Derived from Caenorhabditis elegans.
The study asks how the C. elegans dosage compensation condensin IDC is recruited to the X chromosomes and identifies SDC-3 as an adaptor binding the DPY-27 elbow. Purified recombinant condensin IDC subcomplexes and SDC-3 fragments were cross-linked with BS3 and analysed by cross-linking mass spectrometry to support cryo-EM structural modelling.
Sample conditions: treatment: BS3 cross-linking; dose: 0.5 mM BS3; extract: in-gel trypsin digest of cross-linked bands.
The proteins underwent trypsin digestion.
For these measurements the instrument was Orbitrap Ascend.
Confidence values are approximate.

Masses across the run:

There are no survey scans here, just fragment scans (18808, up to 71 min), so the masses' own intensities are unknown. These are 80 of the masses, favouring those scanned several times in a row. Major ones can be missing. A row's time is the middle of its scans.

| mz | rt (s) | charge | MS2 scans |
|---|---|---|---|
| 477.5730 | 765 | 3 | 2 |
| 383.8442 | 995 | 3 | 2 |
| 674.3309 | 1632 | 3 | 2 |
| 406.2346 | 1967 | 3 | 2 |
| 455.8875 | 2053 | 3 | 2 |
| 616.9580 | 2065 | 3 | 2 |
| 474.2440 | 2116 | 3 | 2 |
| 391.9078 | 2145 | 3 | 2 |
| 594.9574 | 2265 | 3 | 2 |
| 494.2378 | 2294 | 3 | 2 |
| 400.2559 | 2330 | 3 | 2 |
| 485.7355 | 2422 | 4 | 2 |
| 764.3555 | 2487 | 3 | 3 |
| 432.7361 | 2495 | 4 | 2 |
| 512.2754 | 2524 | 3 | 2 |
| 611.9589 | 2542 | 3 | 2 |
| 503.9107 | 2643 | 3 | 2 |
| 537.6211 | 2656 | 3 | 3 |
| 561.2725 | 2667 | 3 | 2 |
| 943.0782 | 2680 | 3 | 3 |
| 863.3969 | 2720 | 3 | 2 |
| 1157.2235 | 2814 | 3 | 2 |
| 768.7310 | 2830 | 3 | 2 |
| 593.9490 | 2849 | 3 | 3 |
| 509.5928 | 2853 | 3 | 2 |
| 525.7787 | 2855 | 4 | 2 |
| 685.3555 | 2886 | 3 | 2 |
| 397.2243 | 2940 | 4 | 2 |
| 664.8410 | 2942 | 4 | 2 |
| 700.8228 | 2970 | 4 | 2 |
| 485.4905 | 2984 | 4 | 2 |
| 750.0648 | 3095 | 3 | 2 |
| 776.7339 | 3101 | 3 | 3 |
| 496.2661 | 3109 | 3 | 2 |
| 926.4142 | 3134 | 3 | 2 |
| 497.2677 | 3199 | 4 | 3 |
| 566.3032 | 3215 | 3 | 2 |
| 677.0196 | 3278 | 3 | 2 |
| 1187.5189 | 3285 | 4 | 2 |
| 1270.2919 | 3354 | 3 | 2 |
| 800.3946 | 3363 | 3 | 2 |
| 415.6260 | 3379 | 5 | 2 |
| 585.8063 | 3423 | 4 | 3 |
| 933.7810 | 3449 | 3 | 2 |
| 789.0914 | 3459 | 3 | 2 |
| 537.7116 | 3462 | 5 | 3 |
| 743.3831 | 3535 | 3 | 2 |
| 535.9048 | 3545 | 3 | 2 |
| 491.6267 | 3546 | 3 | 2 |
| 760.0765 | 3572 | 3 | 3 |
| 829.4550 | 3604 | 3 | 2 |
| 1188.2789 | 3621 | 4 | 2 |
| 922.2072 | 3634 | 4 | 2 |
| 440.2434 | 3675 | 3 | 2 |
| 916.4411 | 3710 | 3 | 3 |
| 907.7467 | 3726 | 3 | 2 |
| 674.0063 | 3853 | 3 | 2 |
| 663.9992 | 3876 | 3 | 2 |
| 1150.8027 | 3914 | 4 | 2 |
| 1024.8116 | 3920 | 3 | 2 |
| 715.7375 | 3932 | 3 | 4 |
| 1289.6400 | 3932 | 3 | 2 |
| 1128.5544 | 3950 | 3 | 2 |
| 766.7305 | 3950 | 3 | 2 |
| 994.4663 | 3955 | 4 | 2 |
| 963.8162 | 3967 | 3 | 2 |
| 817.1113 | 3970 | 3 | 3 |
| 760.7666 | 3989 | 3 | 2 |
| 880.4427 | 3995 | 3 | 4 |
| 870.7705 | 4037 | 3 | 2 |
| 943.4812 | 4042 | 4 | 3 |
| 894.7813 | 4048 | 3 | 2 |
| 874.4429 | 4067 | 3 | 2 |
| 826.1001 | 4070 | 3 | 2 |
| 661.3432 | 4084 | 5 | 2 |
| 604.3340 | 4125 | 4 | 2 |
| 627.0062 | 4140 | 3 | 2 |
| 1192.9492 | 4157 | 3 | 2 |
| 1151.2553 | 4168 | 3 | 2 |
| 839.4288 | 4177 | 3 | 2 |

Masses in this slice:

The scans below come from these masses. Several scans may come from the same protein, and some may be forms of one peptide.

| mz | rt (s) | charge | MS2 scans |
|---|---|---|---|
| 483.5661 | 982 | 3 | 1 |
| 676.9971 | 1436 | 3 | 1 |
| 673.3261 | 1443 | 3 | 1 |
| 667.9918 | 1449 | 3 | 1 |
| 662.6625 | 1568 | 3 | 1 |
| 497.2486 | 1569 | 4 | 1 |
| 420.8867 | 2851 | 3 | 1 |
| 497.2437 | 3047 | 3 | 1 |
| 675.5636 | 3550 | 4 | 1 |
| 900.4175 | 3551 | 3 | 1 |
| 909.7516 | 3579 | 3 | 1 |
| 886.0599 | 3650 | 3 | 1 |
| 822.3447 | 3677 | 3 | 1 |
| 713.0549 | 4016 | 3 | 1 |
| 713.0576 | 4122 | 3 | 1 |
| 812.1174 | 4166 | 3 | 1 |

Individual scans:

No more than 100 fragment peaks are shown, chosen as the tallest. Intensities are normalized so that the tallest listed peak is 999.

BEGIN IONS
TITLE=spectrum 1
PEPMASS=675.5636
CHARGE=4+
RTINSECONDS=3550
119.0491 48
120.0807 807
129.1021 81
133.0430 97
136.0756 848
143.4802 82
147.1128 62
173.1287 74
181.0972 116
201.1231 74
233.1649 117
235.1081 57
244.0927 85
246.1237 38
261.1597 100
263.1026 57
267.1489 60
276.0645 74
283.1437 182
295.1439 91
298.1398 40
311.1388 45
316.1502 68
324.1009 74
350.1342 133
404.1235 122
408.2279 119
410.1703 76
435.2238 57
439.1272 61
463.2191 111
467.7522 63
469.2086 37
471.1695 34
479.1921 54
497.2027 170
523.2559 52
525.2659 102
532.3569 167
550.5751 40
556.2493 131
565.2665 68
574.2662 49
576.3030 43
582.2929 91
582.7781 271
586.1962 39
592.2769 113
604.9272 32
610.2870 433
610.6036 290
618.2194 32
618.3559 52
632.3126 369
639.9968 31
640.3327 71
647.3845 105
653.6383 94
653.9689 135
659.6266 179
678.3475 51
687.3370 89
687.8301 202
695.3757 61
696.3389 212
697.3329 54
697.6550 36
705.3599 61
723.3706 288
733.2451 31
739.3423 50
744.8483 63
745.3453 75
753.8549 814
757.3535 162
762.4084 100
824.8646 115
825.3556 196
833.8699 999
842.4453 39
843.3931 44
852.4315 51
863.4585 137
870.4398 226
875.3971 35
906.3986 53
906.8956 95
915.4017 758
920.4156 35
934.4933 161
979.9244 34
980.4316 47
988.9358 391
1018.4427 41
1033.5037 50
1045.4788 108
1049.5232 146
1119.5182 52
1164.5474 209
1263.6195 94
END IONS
Annotation: 147.1128 = y1, 532.3569 = y4, 647.3845 = y5, 762.4084 = y6, 863.4585 = y7, 934.4933 = y8, 467.7522 = y8^2, 1049.5232 = y9, 525.2659 = y9^2, 1164.5474 = y10, 582.7781 = y10^2, 1263.6195 = y11, 632.3126 = y11^2, 696.3389 = y12^2, 753.8549 = y13^2, 833.8699 = y14^2, 556.2493 = y14^3, 915.4017 = y15^2, 610.6036 = y15^3, 988.9358 = y16^2, 659.6266 = y16^3, 1045.4788 = y17^2, 201.1231 = b2, 316.1502 = b3, 463.2191 = b4, 610.2870 = b5, 723.3706 = b6, 870.4398 = b7, 1033.5037 = b8, 129.1021 = y1-H2O, 574.2662 = y10-NH3^2, 687.3370 = y12-H2O^2, 687.8301 = y12-NH3^2, 744.8483 = y13-H2O^2, 745.3453 = y13-NH3^2, 824.8646 = y14-H2O^2, 825.3556 = y14-NH3^2, 906.3986 = y15-H2O^2, 906.8956 = y15-NH3^2, 979.9244 = y16-H2O^2, 980.4316 = y16-NH3^2, 298.1398 = b3-H2O, 592.2769 = b5-H2O, 705.3599 = b6-H2O, 852.4315 = b7-H2O, 173.1287 = a2, 435.2238 = a4, 582.2929 = a5, 695.3757 = a6, 842.4453 = a7, 233.1649 = FL-CO internal, 235.1081 = DF-CO internal, 244.0927 = DQ internal, 261.1597 = FL internal, 263.1026 = DF internal, 267.1489 = FF-CO internal, 276.0645 = C(+57.02)D internal, 283.1437 = FY-CO internal, 295.1439 = FF internal, 311.1388 = FY internal, 324.1009 = YC(+57.02) internal, 350.1342 = SDF internal, 404.1235 = C(+57.02)DQ internal, 408.2279 = FFL internal, 410.1703 = DFF internal, 439.1272 = YC(+57.02)D internal, 471.1695 = FYC(+57.02) internal, 497.2027 = SDFF internal, 523.2559 = DFFL internal, 586.1962 = FYC(+57.02)D internal, 120.0807 = Imm-F, 133.0430 = Imm-C(cam), 136.0756 = Imm-Y
Proposed peptides:
1) ISDFFLFYC(+57.02)DQVDDATDDTRKK (confidence 99%)
Source protein: Condensin complex subunit 1 (dpy-28, Q9U2M1)

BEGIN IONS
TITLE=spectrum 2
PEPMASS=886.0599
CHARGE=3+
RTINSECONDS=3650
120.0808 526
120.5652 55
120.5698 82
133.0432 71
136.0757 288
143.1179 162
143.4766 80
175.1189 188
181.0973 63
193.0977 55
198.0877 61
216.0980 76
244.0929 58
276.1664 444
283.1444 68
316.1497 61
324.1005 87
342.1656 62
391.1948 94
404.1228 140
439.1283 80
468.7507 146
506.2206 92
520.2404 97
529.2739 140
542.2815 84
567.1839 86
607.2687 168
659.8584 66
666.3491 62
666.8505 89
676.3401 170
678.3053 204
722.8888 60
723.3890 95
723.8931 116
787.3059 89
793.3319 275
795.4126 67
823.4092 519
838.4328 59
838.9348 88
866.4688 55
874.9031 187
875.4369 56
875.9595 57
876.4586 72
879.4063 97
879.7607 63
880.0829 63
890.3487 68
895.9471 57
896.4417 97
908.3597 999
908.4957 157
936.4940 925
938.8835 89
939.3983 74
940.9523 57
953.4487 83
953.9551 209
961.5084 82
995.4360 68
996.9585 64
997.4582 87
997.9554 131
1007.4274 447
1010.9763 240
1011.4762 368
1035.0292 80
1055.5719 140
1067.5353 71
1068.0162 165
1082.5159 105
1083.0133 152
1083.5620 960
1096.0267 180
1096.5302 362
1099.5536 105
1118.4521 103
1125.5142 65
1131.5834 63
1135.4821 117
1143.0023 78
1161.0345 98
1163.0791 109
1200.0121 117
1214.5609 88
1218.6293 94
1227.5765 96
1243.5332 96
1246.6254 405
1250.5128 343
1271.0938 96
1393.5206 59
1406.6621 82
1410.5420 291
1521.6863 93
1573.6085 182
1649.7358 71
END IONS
Annotation: 175.1189 = y1, 276.1664 = y2, 391.1948 = y3, 506.2206 = y4, 607.2687 = y5, 678.3053 = y6, 793.3319 = y7, 908.3597 = y8, 1007.4274 = y9, 1135.4821 = y10, 1250.5128 = y11, 1410.5420 = y12, 1573.6085 = y13, 787.3059 = y13^2, 529.2739 = b4, 676.3401 = b5, 823.4092 = b6, 936.4940 = b7, 468.7507 = b7^2, 1083.5620 = b8, 542.2815 = b8^2, 1246.6254 = b9, 1406.6621 = b10, 1521.6863 = b11, 1649.7358 = b12, 874.9031 = b13^2, 890.3487 = y8-H2O, 1118.4521 = y10-NH3, 1393.5206 = y12-NH3, 795.4126 = a6, 908.4957 = a7, 1055.5719 = a8, 1218.6293 = a9, 216.0980 = DQ-CO internal, 244.0929 = DQ internal, 324.1005 = YC(+57.02) internal, 404.1228 = C(+57.02)DQ internal, 439.1283 = YC(+57.02)D internal, 520.2404 = ISD(+57.02)F internal, 567.1839 = YC(+57.02)DQ internal, 120.0808 = Imm-F, 133.0432 = Imm-C(cam), 136.0757 = Imm-Y
Proposed peptides:
1) RISD(+57.02)FFLFYC(+57.02)DQVDDATDDTR (confidence 50%)
2) (+57.02)-RISDFFLFYC(+57.02)DQVDDATDDTR (confidence 20%)
Source protein: Condensin complex subunit 1 (dpy-28, Q9U2M1), if the peptide is right

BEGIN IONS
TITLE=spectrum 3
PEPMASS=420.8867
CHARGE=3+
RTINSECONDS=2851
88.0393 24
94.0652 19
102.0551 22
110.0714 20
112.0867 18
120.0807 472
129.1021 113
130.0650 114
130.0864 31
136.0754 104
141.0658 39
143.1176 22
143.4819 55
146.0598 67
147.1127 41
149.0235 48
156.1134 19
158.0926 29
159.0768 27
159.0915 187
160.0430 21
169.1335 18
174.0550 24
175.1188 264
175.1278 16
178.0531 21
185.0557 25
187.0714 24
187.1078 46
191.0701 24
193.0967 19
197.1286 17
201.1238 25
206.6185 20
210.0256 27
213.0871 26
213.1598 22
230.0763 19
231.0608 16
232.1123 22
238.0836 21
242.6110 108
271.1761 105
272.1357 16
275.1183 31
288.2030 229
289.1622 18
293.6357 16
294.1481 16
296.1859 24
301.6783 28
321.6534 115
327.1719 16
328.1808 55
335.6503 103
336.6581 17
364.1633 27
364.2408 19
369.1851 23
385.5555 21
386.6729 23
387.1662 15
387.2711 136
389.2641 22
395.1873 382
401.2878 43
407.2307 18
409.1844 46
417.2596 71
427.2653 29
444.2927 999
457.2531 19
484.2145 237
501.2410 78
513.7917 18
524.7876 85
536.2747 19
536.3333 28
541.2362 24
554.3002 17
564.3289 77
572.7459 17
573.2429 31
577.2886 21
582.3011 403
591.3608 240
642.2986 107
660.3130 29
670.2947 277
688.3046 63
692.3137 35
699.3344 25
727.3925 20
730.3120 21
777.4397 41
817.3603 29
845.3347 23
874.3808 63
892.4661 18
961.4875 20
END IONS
Annotation: 175.1188 = y1, 288.2030 = y2, 387.2711 = y3, 444.2927 = y4, 591.3608 = y5, 296.1859 = y5^2, 777.4397 = y6, 892.4661 = y7, 524.7876 = y8^2, 582.3011 = y9^2, 213.0871 = b2, 369.1851 = b3, 484.2145 = b4, 242.6110 = b4^2, 670.2947 = b5, 335.6503 = b5^2, 817.3603 = b6, 409.1844 = b6^2, 874.3808 = b7, 158.0926 = y1-NH3, 271.1761 = y2-NH3, 427.2653 = y4-NH3, 642.2986 = a5, 213.1598 = VI internal, 272.1357 = DR internal, 573.2429 = DRDW internal, 88.0393 = Imm-D, 112.0867 = Imm-R-NH3, 120.0807 = Imm-F, 159.0915 = Imm-W
Proposed peptides:
1) PDRDWFGVIR (confidence 99%)
Source protein: Condensin complex subunit 1 (dpy-28, Q9U2M1)

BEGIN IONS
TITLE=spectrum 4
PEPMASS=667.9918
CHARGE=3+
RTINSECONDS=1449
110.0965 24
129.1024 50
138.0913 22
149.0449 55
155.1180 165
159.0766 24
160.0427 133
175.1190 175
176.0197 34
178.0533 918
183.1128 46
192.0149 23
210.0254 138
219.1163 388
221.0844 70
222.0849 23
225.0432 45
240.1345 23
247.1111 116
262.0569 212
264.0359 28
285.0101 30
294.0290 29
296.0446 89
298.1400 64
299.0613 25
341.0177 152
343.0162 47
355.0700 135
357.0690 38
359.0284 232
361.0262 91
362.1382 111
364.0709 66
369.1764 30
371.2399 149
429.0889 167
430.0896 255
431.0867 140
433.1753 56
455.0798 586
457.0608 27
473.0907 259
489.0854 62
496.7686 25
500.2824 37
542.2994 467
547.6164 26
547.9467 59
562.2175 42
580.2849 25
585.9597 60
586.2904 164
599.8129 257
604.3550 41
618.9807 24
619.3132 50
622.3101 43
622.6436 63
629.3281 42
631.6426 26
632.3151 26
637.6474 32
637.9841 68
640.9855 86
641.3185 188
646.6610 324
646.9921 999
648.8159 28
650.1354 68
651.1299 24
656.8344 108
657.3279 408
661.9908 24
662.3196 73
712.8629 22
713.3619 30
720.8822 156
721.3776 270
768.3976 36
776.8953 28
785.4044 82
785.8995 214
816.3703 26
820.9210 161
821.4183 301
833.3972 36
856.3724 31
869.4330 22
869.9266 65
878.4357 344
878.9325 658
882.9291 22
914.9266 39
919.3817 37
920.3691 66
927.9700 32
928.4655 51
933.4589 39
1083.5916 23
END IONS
Annotation: 175.1190 = y1, 371.2399 = y3, 500.2824 = y4, 629.3281 = y5, 1083.5916 = y9, 542.2994 = y9^2, 599.8129 = y10^2, 656.8344 = y11^2, 720.8822 = y12^2, 785.4044 = y13^2, 820.9210 = y14^2, 547.6164 = y14^3, 878.4357 = y15^2, 585.9597 = y15^3, 927.9700 = y16^2, 618.9807 = y16^3, 247.1111 = b2, 362.1382 = b3, 433.1753 = b4, 562.2175 = b5, 919.3817 = b8, 816.3703 = b14^2, 768.3976 = y6-NH3, 776.8953 = y13-NH3^2, 869.4330 = y15-H2O^2, 869.9266 = y15-NH3^2, 183.1128 = b2-CH4SO, 298.1400 = b3-CH4SO, 369.1764 = b4-CH4SO, 219.1163 = a2, 646.6610 = prec-CH4SO^3, 661.9908 = prec-H2O^3, 662.3196 = prec-NH3^3, 619.3132 = y16^3+i, 721.3776 = y12^2+i, 821.4183 = y14^2+i, 878.9325 = y15^2+i, 928.4655 = y16^2+i
Proposed peptides:
1) M(+15.99)VDAEKNDANIREEPVR (confidence 99%)
Source protein: Condensin complex subunit 1 (dpy-28, Q9U2M1)

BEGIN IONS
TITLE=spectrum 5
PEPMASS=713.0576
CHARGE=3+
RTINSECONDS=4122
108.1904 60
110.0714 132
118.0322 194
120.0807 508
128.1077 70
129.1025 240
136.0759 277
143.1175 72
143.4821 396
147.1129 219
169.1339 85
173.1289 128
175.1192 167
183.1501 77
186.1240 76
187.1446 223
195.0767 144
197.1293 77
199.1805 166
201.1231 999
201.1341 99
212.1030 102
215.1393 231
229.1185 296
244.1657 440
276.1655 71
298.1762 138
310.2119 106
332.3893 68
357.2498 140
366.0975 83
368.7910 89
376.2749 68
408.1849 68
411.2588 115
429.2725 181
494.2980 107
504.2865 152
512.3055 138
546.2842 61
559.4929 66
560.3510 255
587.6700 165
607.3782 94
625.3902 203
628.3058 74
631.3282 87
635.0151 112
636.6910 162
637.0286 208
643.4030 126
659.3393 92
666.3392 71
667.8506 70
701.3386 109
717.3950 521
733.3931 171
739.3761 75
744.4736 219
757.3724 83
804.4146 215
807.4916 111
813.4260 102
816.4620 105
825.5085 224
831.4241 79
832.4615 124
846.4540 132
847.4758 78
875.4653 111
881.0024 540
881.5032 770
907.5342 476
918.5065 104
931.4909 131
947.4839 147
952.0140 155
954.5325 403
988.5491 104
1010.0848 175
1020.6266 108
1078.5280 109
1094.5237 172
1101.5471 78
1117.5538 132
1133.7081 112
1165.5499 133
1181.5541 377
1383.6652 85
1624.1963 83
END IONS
Annotation: 147.1129 = y1, 244.1657 = y2, 357.2498 = y3, 504.2865 = y4, 717.3950 = y6, 816.4620 = y7, 931.4909 = y8, 1094.5237 = y9, 1181.5541 = y10, 215.1393 = b2, 429.2725 = b4, 643.4030 = b6, 129.1025 = y1-H2O, 1117.5538 = y10-CH4SO, 197.1293 = b2-H2O, 310.2119 = b3-H2O, 411.2588 = b4-H2O, 512.3055 = b5-H2O, 625.3902 = b6-H2O, 825.5085 = b8-H2O, 187.1446 = a2, 366.0975 = SM(+31.99)D internal
Proposed peptides:
1) LTITTILSLSM(+31.99)DVNVM(+15.99)LPK (confidence 90%)
Source protein: Condensin complex subunit 1 (dpy-28, Q9U2M1)

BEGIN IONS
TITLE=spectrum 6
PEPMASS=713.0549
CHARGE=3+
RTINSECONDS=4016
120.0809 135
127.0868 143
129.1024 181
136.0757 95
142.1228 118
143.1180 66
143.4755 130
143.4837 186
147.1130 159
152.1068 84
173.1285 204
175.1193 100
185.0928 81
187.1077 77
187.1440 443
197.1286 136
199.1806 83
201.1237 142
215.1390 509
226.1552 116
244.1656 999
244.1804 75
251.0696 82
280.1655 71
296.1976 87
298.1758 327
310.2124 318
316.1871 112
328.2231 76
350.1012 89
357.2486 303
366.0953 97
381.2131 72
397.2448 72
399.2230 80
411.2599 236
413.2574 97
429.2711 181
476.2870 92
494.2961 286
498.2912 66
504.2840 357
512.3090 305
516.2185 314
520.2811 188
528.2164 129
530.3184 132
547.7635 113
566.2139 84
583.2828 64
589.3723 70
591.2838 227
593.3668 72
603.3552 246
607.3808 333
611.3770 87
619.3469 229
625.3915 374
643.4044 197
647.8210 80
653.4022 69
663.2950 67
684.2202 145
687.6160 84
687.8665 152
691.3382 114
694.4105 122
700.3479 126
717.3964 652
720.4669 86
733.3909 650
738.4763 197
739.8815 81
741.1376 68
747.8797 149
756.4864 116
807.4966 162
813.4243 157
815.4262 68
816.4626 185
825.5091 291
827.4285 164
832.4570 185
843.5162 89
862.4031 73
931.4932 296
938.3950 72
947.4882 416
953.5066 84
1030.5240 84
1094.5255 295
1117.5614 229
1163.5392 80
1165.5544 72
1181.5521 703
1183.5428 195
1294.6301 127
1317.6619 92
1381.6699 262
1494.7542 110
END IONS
The same precursor as scan 5, but 2 min earlier. The peaks in common include that scan's y2, y3, y4, y6, y7, y8, y9 and y10.
Annotation: 147.1130 = y1, 244.1656 = y2, 357.2486 = y3, 504.2840 = y4, 603.3552 = y5, 717.3964 = y6, 816.4626 = y7, 931.4932 = y8, 1094.5255 = y9, 547.7635 = y9^2, 1181.5521 = y10, 591.2838 = y10^2, 1294.6301 = y11, 647.8210 = y11^2, 1381.6699 = y12, 691.3382 = y12^2, 1494.7542 = y13, 747.8797 = y13^2, 215.1390 = b2, 328.2231 = b3, 429.2711 = b4, 530.3184 = b5, 643.4044 = b6, 756.4864 = b7, 843.5162 = b8, 129.1024 = y1-H2O, 226.1552 = y2-H2O, 653.4022 = y6-CH4SO, 1030.5240 = y9-CH4SO, 1117.5614 = y10-CH4SO, 1163.5392 = y10-H2O, 953.5066 = y17-NH3^2, 197.1286 = b2-H2O, 310.2124 = b3-H2O, 411.2599 = b4-H2O, 512.3090 = b5-H2O, 625.3915 = b6-H2O, 738.4763 = b7-H2O, 825.5091 = b8-H2O, 187.1440 = a2, 173.1285 = LS-CO internal, 201.1237 = LS internal, 251.0696 = SM(+31.99) internal, 298.1758 = TIT-H2O internal, 316.1871 = TIT internal, 366.0953 = SM(+31.99)D internal
Proposed peptides:
1) LTITTILSLSM(+31.99)DVNVM(+15.99)LPK (confidence 90%)
Source protein: Condensin complex subunit 1 (dpy-28, Q9U2M1)

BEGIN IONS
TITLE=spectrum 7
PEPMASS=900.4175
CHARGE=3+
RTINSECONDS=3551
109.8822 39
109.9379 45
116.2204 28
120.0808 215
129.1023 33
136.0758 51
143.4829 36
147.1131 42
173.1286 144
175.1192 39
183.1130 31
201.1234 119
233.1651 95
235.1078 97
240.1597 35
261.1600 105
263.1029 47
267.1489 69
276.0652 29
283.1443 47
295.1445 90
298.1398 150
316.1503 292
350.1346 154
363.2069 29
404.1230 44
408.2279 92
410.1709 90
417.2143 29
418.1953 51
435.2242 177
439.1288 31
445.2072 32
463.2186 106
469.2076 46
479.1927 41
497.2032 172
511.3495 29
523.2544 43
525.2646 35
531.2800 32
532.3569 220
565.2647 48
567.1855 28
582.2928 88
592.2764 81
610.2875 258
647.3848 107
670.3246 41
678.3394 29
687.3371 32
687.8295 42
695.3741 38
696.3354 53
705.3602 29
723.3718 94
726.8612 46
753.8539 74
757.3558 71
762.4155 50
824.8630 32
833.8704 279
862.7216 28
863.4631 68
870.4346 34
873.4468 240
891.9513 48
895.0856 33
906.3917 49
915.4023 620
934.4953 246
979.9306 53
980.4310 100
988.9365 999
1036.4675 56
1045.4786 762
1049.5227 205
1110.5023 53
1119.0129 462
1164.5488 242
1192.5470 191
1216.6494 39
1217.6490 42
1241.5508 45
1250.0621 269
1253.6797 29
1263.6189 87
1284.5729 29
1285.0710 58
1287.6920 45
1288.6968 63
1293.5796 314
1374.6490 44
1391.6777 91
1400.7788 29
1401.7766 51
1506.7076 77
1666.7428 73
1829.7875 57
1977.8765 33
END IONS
Same neutral mass as scan 1, in a different charge state and at about the same time. Recurring here: that scan's y10, y11, y12^2, y13^2, y14^2, y15^2, y16^2 and y17^2.
Annotation: 147.1131 = y1, 532.3569 = y4, 647.3848 = y5, 762.4155 = y6, 863.4631 = y7, 934.4953 = y8, 1049.5227 = y9, 525.2646 = y9^2, 1164.5488 = y10, 1263.6189 = y11, 1391.6777 = y12, 696.3354 = y12^2, 1506.7076 = y13, 753.8539 = y13^2, 1666.7428 = y14, 833.8704 = y14^2, 1829.7875 = y15, 915.4023 = y15^2, 988.9365 = y16^2, 1045.4786 = y17^2, 1119.0129 = y18^2, 1192.5470 = y19^2, 1250.0621 = y20^2, 1293.5796 = y21^2, 862.7216 = y21^3, 201.1234 = b2, 316.1503 = b3, 463.2186 = b4, 610.2875 = b5, 723.3718 = b6, 870.4346 = b7, 129.1023 = y1-H2O, 1374.6490 = y12-NH3, 687.3371 = y12-H2O^2, 687.8295 = y12-NH3^2, 824.8630 = y14-H2O^2, 906.3917 = y15-H2O^2, 979.9306 = y16-H2O^2, 980.4310 = y16-NH3^2, 1036.4675 = y17-H2O^2, 1110.5023 = y18-NH3^2, 1241.5508 = y20-NH3^2, 1284.5729 = y21-H2O^2, 1285.0710 = y21-NH3^2, 183.1130 = b2-H2O, 298.1398 = b3-H2O, 445.2072 = b4-H2O, 592.2764 = b5-H2O, 705.3602 = b6-H2O, 173.1286 = a2, 435.2242 = a4, 582.2928 = a5, 695.3741 = a6, 233.1651 = FL-CO internal, 235.1078 = DF-CO internal, 261.1600 = FL internal, 263.1029 = DF internal, 267.1489 = FF-CO internal, 276.0652 = C(+57.02)D internal, 295.1445 = FF internal, 350.1346 = SDF internal, 404.1230 = C(+57.02)DQ internal, 408.2279 = FFL internal, 410.1709 = DFF internal, 439.1288 = YC(+57.02)D internal, 497.2032 = SDFF internal, 523.2544 = DFFL internal, 567.1855 = YC(+57.02)DQ internal, 120.0808 = Imm-F, 136.0758 = Imm-Y
Proposed peptides:
1) ISDFFLFYC(+57.02)DQVDDATDDTRKK (confidence 99%)
Source protein: Condensin complex subunit 1 (dpy-28, Q9U2M1)

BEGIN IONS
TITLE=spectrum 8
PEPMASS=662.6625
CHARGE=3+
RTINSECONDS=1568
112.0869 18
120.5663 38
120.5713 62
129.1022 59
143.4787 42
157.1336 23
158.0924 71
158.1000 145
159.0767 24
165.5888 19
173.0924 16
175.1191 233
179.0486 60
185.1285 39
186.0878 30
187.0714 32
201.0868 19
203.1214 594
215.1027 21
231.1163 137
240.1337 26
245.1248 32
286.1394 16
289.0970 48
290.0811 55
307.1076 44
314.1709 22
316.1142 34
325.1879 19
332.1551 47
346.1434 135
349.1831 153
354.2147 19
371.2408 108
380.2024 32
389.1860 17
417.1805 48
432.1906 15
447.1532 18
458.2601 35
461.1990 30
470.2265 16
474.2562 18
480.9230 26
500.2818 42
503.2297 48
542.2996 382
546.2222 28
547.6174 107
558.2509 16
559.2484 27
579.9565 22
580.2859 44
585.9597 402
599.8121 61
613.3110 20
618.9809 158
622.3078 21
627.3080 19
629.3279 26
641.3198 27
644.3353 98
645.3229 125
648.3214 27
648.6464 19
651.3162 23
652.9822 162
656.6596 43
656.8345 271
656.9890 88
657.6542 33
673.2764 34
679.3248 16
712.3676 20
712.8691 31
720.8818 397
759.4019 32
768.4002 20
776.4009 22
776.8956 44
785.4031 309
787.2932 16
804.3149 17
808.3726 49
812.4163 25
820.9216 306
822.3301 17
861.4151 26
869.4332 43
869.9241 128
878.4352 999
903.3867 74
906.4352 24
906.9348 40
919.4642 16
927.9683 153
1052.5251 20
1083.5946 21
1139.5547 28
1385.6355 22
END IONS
Against scan 4, the neutral mass is about 15.99 Da lighter. Shared peaks include that scan's y12^2, y13^2, y14^2, y14^3, y15^2, y15^3, y16^2 and y16^3. Shifted by that mass: that scan's b2 to 231.1163, b3 to 346.1434, b4 to 417.1805, b5 to 546.2222, b8 to 903.3867.
Annotation: 175.1191 = y1, 371.2408 = y3, 500.2818 = y4, 629.3279 = y5, 1083.5946 = y9, 542.2996 = y9^2, 599.8121 = y10^2, 656.8345 = y11^2, 720.8818 = y12^2, 785.4031 = y13^2, 820.9216 = y14^2, 547.6174 = y14^3, 878.4352 = y15^2, 585.9597 = y15^3, 927.9683 = y16^2, 618.9809 = y16^3, 231.1163 = b2, 346.1434 = b3, 417.1805 = b4, 546.2222 = b5, 903.3867 = b8, 679.3248 = b12^2, 808.3726 = b14^2, 906.4352 = b16^2, 158.0924 = y1-NH3, 354.2147 = y3-NH3, 768.4002 = y6-NH3, 648.3214 = y11-NH3^2, 712.3676 = y12-NH3^2, 776.4009 = y13-H2O^2, 776.8956 = y13-NH3^2, 812.4163 = y14-NH3^2, 869.4332 = y15-H2O^2, 869.9241 = y15-NH3^2, 919.4642 = y16-NH3^2, 203.1214 = a2, 389.1860 = a4, 656.6596 = prec-H2O^3, 656.9890 = prec-NH3^3, 159.0767 = DA-CO internal, 173.0924 = AE-CO internal, 186.0878 = AN internal, 187.0714 = DA internal, 201.0868 = AE internal, 215.1027 = VD internal, 286.1394 = VDA internal, 316.1142 = DAE internal, 112.0869 = Imm-R-NH3, 712.8691 = y12-NH3^2+i, 906.9348 = b16^2+i
Proposed peptides:
1) MVDAEKNDANIREEPVR (confidence 99%)
Source protein: Condensin complex subunit 1 (dpy-28, Q9U2M1)

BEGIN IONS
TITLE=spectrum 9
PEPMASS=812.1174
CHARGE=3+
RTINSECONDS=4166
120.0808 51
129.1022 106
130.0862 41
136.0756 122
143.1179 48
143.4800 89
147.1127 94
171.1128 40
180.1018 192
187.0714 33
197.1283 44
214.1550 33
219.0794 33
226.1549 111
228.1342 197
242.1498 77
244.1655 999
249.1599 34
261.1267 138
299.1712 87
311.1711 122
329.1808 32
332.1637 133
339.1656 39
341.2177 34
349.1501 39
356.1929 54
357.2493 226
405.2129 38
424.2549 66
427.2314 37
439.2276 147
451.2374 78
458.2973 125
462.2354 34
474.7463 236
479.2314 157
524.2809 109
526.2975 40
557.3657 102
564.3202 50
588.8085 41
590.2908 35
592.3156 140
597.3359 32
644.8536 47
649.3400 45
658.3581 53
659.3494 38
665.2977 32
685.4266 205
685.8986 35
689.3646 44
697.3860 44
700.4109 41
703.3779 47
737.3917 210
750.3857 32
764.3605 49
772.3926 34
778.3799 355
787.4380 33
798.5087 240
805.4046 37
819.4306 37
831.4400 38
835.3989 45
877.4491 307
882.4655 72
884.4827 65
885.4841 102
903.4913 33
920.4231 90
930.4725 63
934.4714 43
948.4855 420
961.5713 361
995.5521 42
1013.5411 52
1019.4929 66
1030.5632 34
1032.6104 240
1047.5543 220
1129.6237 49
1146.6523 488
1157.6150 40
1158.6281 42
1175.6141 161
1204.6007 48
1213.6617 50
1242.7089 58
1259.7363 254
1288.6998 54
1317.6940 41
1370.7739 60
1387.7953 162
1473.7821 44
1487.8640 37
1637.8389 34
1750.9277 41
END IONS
Annotation: 147.1127 = y1, 244.1655 = y2, 357.2493 = y3, 458.2973 = y4, 557.3657 = y5, 685.4266 = y6, 798.5087 = y7, 961.5713 = y8, 1032.6104 = y9, 1146.6523 = y10, 1259.7363 = y11, 1387.7953 = y12, 261.1267 = b2, 332.1637 = b3, 479.2314 = b4, 592.3156 = b5, 649.3400 = b6, 778.3799 = b7, 877.4491 = b8, 948.4855 = b9, 1047.5543 = b10, 1175.6141 = b11, 1288.6998 = b12, 1473.7821 = b14, 129.1022 = y1-H2O, 130.0862 = y1-NH3, 226.1549 = y2-H2O, 1129.6237 = y10-NH3, 1242.7089 = y11-NH3, 1370.7739 = y12-NH3, 197.1283 = b2-CH4SO, 884.4827 = b9-CH4SO, 930.4725 = b9-H2O, 451.2374 = a4, 564.3202 = a5, 750.3857 = a7, 143.1179 = IG-CO internal, 171.1128 = IG internal, 187.0714 = GE internal, 214.1550 = QL-CO internal, 219.0794 = M(+15.99)A internal, 228.1342 = VQ internal, 242.1498 = QL internal, 299.1712 = AVQ internal, 311.1711 = QVT-H2O internal, 329.1808 = QVT internal, 341.2177 = VQL internal, 349.1501 = NAY internal, 356.1929 = QLN internal, 405.2129 = YIQ internal, 427.2314 = QLNA internal, 462.2354 = LNAY internal, 120.0808 = Imm-F, 136.0756 = Imm-Y
Proposed peptides:
1) LM(+15.99)AFIGEVAVQLNAYIQVTIPK (confidence 99%)
Source protein: Condensin complex subunit 1 (dpy-28, Q9U2M1)

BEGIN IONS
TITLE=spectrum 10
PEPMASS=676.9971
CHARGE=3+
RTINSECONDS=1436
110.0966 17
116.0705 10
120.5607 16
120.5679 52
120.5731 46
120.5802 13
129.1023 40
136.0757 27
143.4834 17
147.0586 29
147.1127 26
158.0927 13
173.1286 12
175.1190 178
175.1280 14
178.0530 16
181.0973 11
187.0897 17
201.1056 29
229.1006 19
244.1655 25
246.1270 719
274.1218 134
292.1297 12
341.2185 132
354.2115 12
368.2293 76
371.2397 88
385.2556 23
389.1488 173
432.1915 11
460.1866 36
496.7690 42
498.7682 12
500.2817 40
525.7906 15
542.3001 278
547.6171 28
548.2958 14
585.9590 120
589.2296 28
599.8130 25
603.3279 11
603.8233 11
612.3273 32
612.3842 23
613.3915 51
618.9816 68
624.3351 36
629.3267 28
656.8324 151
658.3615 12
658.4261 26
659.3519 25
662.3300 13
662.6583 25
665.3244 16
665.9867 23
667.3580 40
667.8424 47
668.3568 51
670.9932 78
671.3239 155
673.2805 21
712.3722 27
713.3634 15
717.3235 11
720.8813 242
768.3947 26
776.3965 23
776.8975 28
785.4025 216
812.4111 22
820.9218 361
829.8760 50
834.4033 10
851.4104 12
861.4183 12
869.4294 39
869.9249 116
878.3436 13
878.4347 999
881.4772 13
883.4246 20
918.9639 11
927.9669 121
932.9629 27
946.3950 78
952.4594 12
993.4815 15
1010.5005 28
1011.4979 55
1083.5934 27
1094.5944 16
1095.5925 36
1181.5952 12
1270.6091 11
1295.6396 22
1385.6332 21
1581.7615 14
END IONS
Compared with scan 8, the neutral mass is about 43.00 Da heavier. Recurring here: that scan's y12^2, y13^2, y14^2, y14^3, y15^2, y15^3, y16^2 and y16^3. Moved by the same mass: scan 8's b2 to 274.1218, b3 to 389.1488, b4 to 460.1866, b5 to 589.2296, b8 to 946.3950.
Annotation: 175.1190 = y1, 371.2397 = y3, 500.2817 = y4, 629.3267 = y5, 1083.5934 = y9, 542.3001 = y9^2, 599.8130 = y10^2, 656.8324 = y11^2, 720.8813 = y12^2, 785.4025 = y13^2, 820.9218 = y14^2, 547.6171 = y14^3, 878.4347 = y15^2, 585.9590 = y15^3, 927.9669 = y16^2, 618.9816 = y16^3, 274.1218 = b2, 389.1488 = b3, 460.1866 = b4, 589.2296 = b5, 717.3235 = b6, 946.3950 = b8, 829.8760 = b14^2, 158.0927 = y1-NH3, 354.2115 = y3-NH3, 768.3947 = y6-NH3, 881.4772 = y7-NH3, 1181.5952 = y10-NH3, 1295.6396 = y11-NH3, 712.3722 = y12-NH3^2, 776.3965 = y13-H2O^2, 812.4111 = y14-NH3^2, 869.4294 = y15-H2O^2, 869.9249 = y15-NH3^2, 918.9639 = y16-H2O^2, 147.0586 = a1, 246.1270 = a2, 432.1915 = a4, 670.9932 = prec-H2O^3, 671.3239 = prec-NH3^3, 776.8975 = y13-H2O^2+i
Proposed peptides:
1) (+43.01)-MVDAEKNDANIREEPVR (confidence 85%)
Source protein: Condensin complex subunit 1 (dpy-28, Q9U2M1)

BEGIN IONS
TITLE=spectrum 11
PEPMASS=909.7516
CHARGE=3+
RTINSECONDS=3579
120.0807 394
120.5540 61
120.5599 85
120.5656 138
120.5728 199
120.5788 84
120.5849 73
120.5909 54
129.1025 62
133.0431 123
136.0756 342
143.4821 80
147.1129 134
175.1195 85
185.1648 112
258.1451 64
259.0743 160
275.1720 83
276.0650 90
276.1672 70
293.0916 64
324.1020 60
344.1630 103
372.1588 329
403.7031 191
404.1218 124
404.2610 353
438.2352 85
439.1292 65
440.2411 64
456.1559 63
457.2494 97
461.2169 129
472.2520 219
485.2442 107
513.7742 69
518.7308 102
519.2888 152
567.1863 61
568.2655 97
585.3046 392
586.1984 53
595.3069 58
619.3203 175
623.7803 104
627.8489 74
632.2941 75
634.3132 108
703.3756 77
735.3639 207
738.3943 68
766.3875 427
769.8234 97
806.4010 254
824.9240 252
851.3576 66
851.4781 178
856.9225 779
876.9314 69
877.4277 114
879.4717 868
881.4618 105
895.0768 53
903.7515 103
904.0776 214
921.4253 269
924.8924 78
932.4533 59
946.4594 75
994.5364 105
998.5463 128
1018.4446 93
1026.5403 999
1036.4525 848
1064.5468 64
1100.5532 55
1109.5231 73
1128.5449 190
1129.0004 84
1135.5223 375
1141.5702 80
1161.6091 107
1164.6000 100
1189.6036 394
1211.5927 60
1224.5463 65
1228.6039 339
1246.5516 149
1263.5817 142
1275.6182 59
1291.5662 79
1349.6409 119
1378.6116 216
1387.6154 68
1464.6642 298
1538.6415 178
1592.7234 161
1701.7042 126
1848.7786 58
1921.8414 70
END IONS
Annotation: 147.1129 = y1, 404.2610 = y3, 519.2888 = y4, 634.3132 = y5, 735.3639 = y6, 806.4010 = y7, 403.7031 = y7^2, 921.4253 = y8, 461.2169 = y8^2, 1036.4525 = y9, 518.7308 = y9^2, 1135.5223 = y10, 568.2655 = y10^2, 1263.5817 = y11, 632.2941 = y11^2, 1378.6116 = y12, 1538.6415 = y13, 769.8234 = y13^2, 1701.7042 = y14, 851.3576 = y14^2, 1848.7786 = y15, 924.8924 = y15^2, 472.2520 = b4, 619.3203 = b5, 766.3875 = b6, 879.4717 = b7, 440.2411 = b7^2, 1026.5403 = b8, 513.7742 = b8^2, 1189.6036 = b9, 595.3069 = b9^2, 1349.6409 = b10, 1464.6642 = b11, 1592.7234 = b12, 1921.8414 = b15, 129.1025 = y1-H2O, 1018.4446 = y9-H2O, 1246.5516 = y11-NH3, 623.7803 = y11-NH3^2, 738.3943 = a6, 851.4781 = a7, 998.5463 = a8, 1161.6091 = a9, 903.7515 = prec-H2O^3, 904.0776 = prec-NH3^3, 276.0650 = C(+57.02)D internal, 324.1020 = YC(+57.02) internal, 404.1218 = C(+57.02)DQ internal, 439.1292 = YC(+57.02)D internal, 567.1863 = YC(+57.02)DQ internal, 586.1984 = FYC(+57.02)D internal, 120.0807 = Imm-F, 133.0431 = Imm-C(cam), 136.0756 = Imm-Y
Proposed peptides:
1) RISDFFLFYC(+57.02)DQVDDATDDTRK (confidence 99%)
Source protein: Condensin complex subunit 1 (dpy-28, Q9U2M1)

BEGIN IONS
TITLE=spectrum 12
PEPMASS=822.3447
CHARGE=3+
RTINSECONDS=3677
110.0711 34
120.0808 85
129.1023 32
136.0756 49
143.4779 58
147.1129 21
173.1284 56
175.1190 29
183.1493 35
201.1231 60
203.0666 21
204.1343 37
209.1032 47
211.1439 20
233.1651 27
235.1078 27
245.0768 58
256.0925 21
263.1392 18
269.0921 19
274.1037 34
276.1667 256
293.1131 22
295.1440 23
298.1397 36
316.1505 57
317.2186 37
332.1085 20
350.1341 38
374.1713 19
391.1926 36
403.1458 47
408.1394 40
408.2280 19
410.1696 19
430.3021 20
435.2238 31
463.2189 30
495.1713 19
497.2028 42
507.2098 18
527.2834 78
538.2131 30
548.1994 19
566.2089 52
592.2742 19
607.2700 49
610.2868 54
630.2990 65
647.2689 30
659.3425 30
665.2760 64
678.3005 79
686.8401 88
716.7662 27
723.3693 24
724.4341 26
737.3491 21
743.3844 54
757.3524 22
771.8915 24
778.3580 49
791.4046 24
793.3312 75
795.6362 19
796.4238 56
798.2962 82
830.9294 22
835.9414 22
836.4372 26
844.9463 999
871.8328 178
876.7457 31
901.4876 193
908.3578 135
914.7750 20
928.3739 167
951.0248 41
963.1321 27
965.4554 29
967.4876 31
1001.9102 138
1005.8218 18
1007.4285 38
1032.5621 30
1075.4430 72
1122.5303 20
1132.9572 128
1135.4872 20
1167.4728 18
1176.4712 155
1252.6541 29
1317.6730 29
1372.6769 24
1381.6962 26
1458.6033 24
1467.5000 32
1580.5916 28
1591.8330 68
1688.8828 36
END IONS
Against scan 1, the neutral mass is about 234.21 Da lighter. The peaks in common include that scan's b2, b3, b4, b5 and b6. Moved by the same mass, divided by the ion's charge: scan 1's y14^2 to 716.7662 (y12^2 here), y15^2 to 798.2962 (y13^2 here), y16^2 to 871.8328 (y14^2 here), y17^2 to 928.3739 (y15^2 here).
Annotation: 175.1190 = y1, 276.1667 = y2, 391.1926 = y3, 607.2700 = y5, 678.3005 = y6, 793.3312 = y7, 908.3578 = y8, 1007.4285 = y9, 1135.4872 = y10, 716.7662 = y12^2, 798.2962 = y13^2, 871.8328 = y14^2, 928.3739 = y15^2, 1001.9102 = y16^2, 1075.4430 = y17^2, 1132.9572 = y18^2, 1176.4712 = y19^2, 201.1231 = b2, 316.1505 = b3, 463.2189 = b4, 610.2868 = b5, 723.3693 = b6, 1458.6033 = b11, 374.1713 = y3-NH3, 1167.4728 = y19-H2O^2, 298.1397 = b3-H2O, 592.2742 = b5-H2O, 173.1284 = a2, 435.2238 = a4, 332.1085 = TDD internal, 350.1341 = SDF internal, 403.1458 = DDAT internal, 408.2280 = FFL internal, 410.1696 = DFF internal, 497.2028 = SDFF internal, 120.0808 = Imm-F, 136.0756 = Imm-Y
Proposed peptides:
1) ISDFFLFYC(+57.02)DQVDDATDDTR, carrying a sodium ion in place of a proton (+21.982 Da) at an undetermined site (confidence 90%)
Source protein: Condensin complex subunit 1 (dpy-28, Q9U2M1)

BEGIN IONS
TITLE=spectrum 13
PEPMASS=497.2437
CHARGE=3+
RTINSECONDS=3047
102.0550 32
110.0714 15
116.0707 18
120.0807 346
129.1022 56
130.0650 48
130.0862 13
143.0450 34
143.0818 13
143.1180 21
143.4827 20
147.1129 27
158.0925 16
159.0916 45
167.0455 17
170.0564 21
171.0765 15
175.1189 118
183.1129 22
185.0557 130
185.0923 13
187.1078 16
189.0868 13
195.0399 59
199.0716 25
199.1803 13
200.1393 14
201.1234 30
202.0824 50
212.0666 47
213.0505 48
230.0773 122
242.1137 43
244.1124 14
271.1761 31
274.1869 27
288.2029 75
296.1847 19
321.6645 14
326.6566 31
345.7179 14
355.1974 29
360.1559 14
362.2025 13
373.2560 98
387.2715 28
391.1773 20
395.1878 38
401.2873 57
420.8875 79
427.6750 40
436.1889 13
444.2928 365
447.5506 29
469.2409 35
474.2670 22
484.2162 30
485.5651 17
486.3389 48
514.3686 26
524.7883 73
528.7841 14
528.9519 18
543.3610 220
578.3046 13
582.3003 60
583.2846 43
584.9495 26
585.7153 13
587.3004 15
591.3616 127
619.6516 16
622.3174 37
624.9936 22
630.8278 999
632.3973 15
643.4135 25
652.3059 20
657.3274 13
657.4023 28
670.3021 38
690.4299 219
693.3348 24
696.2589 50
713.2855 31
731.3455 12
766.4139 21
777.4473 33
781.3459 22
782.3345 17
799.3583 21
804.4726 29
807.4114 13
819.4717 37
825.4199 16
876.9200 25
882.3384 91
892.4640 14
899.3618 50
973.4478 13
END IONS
Against scan 3, this peptide measures about 229.07 Da heavier. Recurring here: that scan's y3, y4, y5, y5^2, y6, y7, y8^2 and y9^2. Shifted by that mass: scan 3's b4 to 713.2855 (b6 here), b5 to 899.3618 (b7 here).
Annotation: 175.1189 = y1, 288.2029 = y2, 387.2715 = y3, 444.2928 = y4, 591.3616 = y5, 296.1847 = y5^2, 777.4473 = y6, 892.4640 = y7, 524.7883 = y8^2, 582.3003 = y9^2, 630.8278 = y10^2, 420.8875 = y10^3, 230.0773 = b2, 713.2855 = b6, 899.3618 = b7, 158.0925 = y1-NH3, 271.1761 = y2-NH3, 622.3174 = y10-NH3^2, 212.0666 = b2-H2O, 213.0505 = b2-NH3, 696.2589 = b6-NH3, 882.3384 = b7-NH3, 202.0824 = a2, 391.1773 = WFG internal, 484.2162 = PDRD internal, 120.0807 = Imm-F, 159.0916 = Imm-W
Proposed peptides:
1) DNPDRDWFGVIR (confidence 99%)
Source protein: Condensin complex subunit 1 (dpy-28, Q9U2M1)

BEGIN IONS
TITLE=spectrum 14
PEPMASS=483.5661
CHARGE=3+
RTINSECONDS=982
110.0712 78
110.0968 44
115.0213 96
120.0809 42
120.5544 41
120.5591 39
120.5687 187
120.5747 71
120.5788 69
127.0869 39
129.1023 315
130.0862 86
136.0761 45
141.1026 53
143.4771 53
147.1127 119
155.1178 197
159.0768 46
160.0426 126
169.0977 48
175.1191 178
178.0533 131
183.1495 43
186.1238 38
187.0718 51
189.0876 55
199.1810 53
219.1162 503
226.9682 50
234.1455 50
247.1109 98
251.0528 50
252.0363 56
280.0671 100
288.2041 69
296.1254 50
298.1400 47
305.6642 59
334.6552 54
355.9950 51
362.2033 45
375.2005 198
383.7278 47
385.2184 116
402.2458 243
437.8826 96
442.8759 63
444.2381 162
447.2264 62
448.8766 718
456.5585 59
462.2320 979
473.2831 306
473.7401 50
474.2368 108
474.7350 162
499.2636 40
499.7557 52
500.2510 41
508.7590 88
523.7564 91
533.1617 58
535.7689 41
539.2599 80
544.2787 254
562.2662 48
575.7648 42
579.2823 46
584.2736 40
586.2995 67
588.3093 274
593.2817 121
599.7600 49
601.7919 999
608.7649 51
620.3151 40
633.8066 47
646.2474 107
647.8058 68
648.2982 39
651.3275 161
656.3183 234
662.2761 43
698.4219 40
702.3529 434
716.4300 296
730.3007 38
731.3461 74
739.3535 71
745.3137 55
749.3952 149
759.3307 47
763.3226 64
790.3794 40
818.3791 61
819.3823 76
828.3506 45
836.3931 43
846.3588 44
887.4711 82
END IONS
Against scan 4, this peptide measures about 553.28 Da lighter. Recurring here: scan 4's b2 and y1. Shifted by that mass, divided by the ion's charge: that scan's y12^2 to 444.2381 (y7^2 here), y13^2 to 508.7590 (y8^2 here), y14^2 to 544.2787 (y9^2 here), y15^2 to 601.7919 (y10^2 here), y16^2 to 651.3275 (y11^2 here).
Annotation: 175.1191 = y1, 288.2041 = y2, 402.2458 = y3, 473.2831 = y4, 588.3093 = y5, 702.3529 = y6, 887.4711 = y7, 444.2381 = y7^2, 508.7590 = y8^2, 544.2787 = y9^2, 601.7919 = y10^2, 651.3275 = y11^2, 247.1109 = b2, 385.2184 = y3-NH3, 499.7557 = y8-H2O^2, 500.2510 = y8-NH3^2, 535.7689 = y9-NH3^2, 593.2817 = y10-NH3^2, 298.1400 = b3-CH4SO, 730.3007 = b6-NH3, 219.1162 = a2, 462.2320 = prec-CH4SO^3
Proposed peptides:
1) M(+15.99)VDAEK(+57.02)NDANIR (confidence 90%)
Source protein: Condensin complex subunit 1 (dpy-28, Q9U2M1)

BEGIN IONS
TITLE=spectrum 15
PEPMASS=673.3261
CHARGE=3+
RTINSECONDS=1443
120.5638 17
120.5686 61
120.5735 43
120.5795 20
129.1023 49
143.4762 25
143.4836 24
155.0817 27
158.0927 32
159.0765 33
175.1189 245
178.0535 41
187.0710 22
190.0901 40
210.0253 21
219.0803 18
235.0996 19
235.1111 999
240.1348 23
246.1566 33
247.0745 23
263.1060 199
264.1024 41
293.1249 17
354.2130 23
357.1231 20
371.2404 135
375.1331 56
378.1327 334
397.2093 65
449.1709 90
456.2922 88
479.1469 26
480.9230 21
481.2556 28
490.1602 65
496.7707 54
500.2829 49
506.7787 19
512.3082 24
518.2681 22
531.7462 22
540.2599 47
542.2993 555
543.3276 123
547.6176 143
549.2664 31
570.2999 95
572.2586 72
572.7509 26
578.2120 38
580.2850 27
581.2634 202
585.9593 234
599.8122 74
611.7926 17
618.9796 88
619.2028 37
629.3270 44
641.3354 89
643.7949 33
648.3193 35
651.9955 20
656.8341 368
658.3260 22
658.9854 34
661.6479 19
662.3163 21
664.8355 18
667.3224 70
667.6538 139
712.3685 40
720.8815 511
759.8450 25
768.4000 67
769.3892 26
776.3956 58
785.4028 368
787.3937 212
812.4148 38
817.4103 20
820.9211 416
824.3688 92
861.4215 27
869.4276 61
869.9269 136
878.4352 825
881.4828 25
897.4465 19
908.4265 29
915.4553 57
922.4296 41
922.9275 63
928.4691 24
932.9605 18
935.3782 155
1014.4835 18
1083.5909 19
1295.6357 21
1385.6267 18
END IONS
Relative to scan 8, the neutral mass is about 31.99 Da heavier. Recurring here: that scan's y11^2, y12^2, y13^2, y14^2, y14^3, y15^2, y15^3 and y16^3. Shifted by that mass: scan 8's b2 to 263.1060, b3 to 378.1327, b4 to 449.1709, b5 to 578.2120, b8 to 935.3782.
Annotation: 175.1189 = y1, 371.2404 = y3, 500.2829 = y4, 629.3270 = y5, 506.7787 = y8^2, 1083.5909 = y9, 542.2993 = y9^2, 599.8122 = y10^2, 656.8341 = y11^2, 720.8815 = y12^2, 785.4028 = y13^2, 820.9211 = y14^2, 547.6176 = y14^3, 878.4352 = y15^2, 585.9593 = y15^3, 618.9796 = y16^3, 263.1060 = b2, 378.1327 = b3, 449.1709 = b4, 578.2120 = b5, 935.3782 = b8, 759.8450 = b13^2, 824.3688 = b14^2, 922.4296 = b16^2, 158.0927 = y1-NH3, 354.2130 = y3-NH3, 768.4000 = y6-NH3, 881.4828 = y7-NH3, 1295.6357 = y11-NH3, 648.3193 = y11-NH3^2, 712.3685 = y12-NH3^2, 776.3956 = y13-H2O^2, 812.4148 = y14-NH3^2, 869.4276 = y15-H2O^2, 869.9269 = y15-NH3^2, 235.1111 = a2, 667.3224 = prec-H2O^3, 667.6538 = prec-NH3^3, 159.0765 = DA-CO internal, 187.0710 = DA internal, 922.9275 = b16^2+i
Proposed peptides:
1) M(+31.99)VDAEKNDANIREEPVR (confidence 85%)
Source protein: Condensin complex subunit 1 (dpy-28, Q9U2M1)

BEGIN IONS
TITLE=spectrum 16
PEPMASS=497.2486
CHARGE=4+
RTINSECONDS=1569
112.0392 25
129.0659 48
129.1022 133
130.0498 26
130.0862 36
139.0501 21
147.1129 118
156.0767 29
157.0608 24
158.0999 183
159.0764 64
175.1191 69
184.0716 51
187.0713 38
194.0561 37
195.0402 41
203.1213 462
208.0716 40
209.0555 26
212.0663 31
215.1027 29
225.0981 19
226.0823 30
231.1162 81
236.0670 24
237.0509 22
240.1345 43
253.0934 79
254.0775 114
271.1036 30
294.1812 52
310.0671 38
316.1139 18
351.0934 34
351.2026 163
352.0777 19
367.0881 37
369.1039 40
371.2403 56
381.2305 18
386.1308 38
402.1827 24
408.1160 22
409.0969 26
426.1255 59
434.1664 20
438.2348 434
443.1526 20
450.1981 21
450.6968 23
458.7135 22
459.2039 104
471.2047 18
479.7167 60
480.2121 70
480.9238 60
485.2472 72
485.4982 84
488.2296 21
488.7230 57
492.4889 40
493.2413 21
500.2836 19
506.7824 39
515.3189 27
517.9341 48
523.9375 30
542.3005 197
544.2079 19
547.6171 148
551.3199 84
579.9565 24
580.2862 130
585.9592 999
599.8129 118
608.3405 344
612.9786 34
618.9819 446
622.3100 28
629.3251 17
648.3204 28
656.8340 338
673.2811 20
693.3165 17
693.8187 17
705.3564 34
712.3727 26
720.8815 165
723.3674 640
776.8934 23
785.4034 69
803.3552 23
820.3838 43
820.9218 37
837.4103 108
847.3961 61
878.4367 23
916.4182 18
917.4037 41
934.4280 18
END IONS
Same neutral mass as scan 8, in a different charge state and at about the same time. The peaks in common include that scan's y11^2, y12^2, y13^2, y14^2, y14^3, y15^2, y15^3 and y16^3.
Annotation: 175.1191 = y1, 371.2403 = y3, 500.2836 = y4, 629.3251 = y5, 506.7824 = y8^2, 542.3005 = y9^2, 599.8129 = y10^2, 656.8340 = y11^2, 720.8815 = y12^2, 480.9238 = y12^3, 785.4034 = y13^2, 523.9375 = y13^3, 820.9218 = y14^2, 547.6171 = y14^3, 878.4367 = y15^2, 585.9592 = y15^3, 618.9819 = y16^3, 231.1162 = b2, 648.3204 = y11-NH3^2, 712.3727 = y12-NH3^2, 776.8934 = y13-NH3^2, 203.1213 = a2, 159.0764 = DA-CO internal, 187.0713 = DA internal, 215.1027 = VD internal, 316.1139 = DAE internal
Proposed peptides:
1) MVDAEKNDANIREEPVR (confidence 99%)
Source protein: Condensin complex subunit 1 (dpy-28, Q9U2M1)

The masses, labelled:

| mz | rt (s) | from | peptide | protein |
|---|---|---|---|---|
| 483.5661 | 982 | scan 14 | M(+15.99)VDAEK(+57.02)NDANIR | dpy-28 |
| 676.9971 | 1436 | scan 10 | (+43.01)-MVDAEKNDANIREEPVR | dpy-28 |
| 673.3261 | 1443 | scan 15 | M(+31.99)VDAEKNDANIREEPVR | dpy-28 |
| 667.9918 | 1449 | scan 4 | M(+15.99)VDAEKNDANIREEPVR | dpy-28 |
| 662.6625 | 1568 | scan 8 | MVDAEKNDANIREEPVR | dpy-28 |
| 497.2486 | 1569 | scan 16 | MVDAEKNDANIREEPVR | dpy-28 |
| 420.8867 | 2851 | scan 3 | PDRDWFGVIR | dpy-28 |
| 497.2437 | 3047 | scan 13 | DNPDRDWFGVIR | dpy-28 |
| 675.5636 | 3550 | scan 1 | ISDFFLFYC(+57.02)DQVDDATDDTRKK | dpy-28 |
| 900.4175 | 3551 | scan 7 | ISDFFLFYC(+57.02)DQVDDATDDTRKK | dpy-28 |
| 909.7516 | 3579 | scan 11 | RISDFFLFYC(+57.02)DQVDDATDDTRK | dpy-28 |
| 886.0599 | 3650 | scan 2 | RISD(+57.02)FFLFYC(+57.02)DQVDDATDDTR (uncertain) | dpy-28, if the peptide is right |
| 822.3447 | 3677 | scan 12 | ISDFFLFYC(+57.02)DQVDDATDDTR and a sodium ion in place of a proton (+21.982 Da), position not fixed by the fragments | dpy-28 |
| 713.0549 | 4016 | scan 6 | LTITTILSLSM(+31.99)DVNVM(+15.99)LPK | dpy-28 |
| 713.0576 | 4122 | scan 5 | LTITTILSLSM(+31.99)DVNVM(+15.99)LPK | dpy-28 |
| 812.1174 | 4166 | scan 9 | LM(+15.99)AFIGEVAVQLNAYIQVTIPK | dpy-28 |

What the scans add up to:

- Scans 1, 3, 4, 5, 6, 7, 8, 9, 10, 11, 12, 13, 14, 15 and 16: 9 peptides of Condensin complex subunit 1 (dpy-28, Q9U2M1). These scans cover residues 942-972, 983-1005, 1025-1046 and 1055-1071 of its 1499 residues. Scan 2 may belong here too.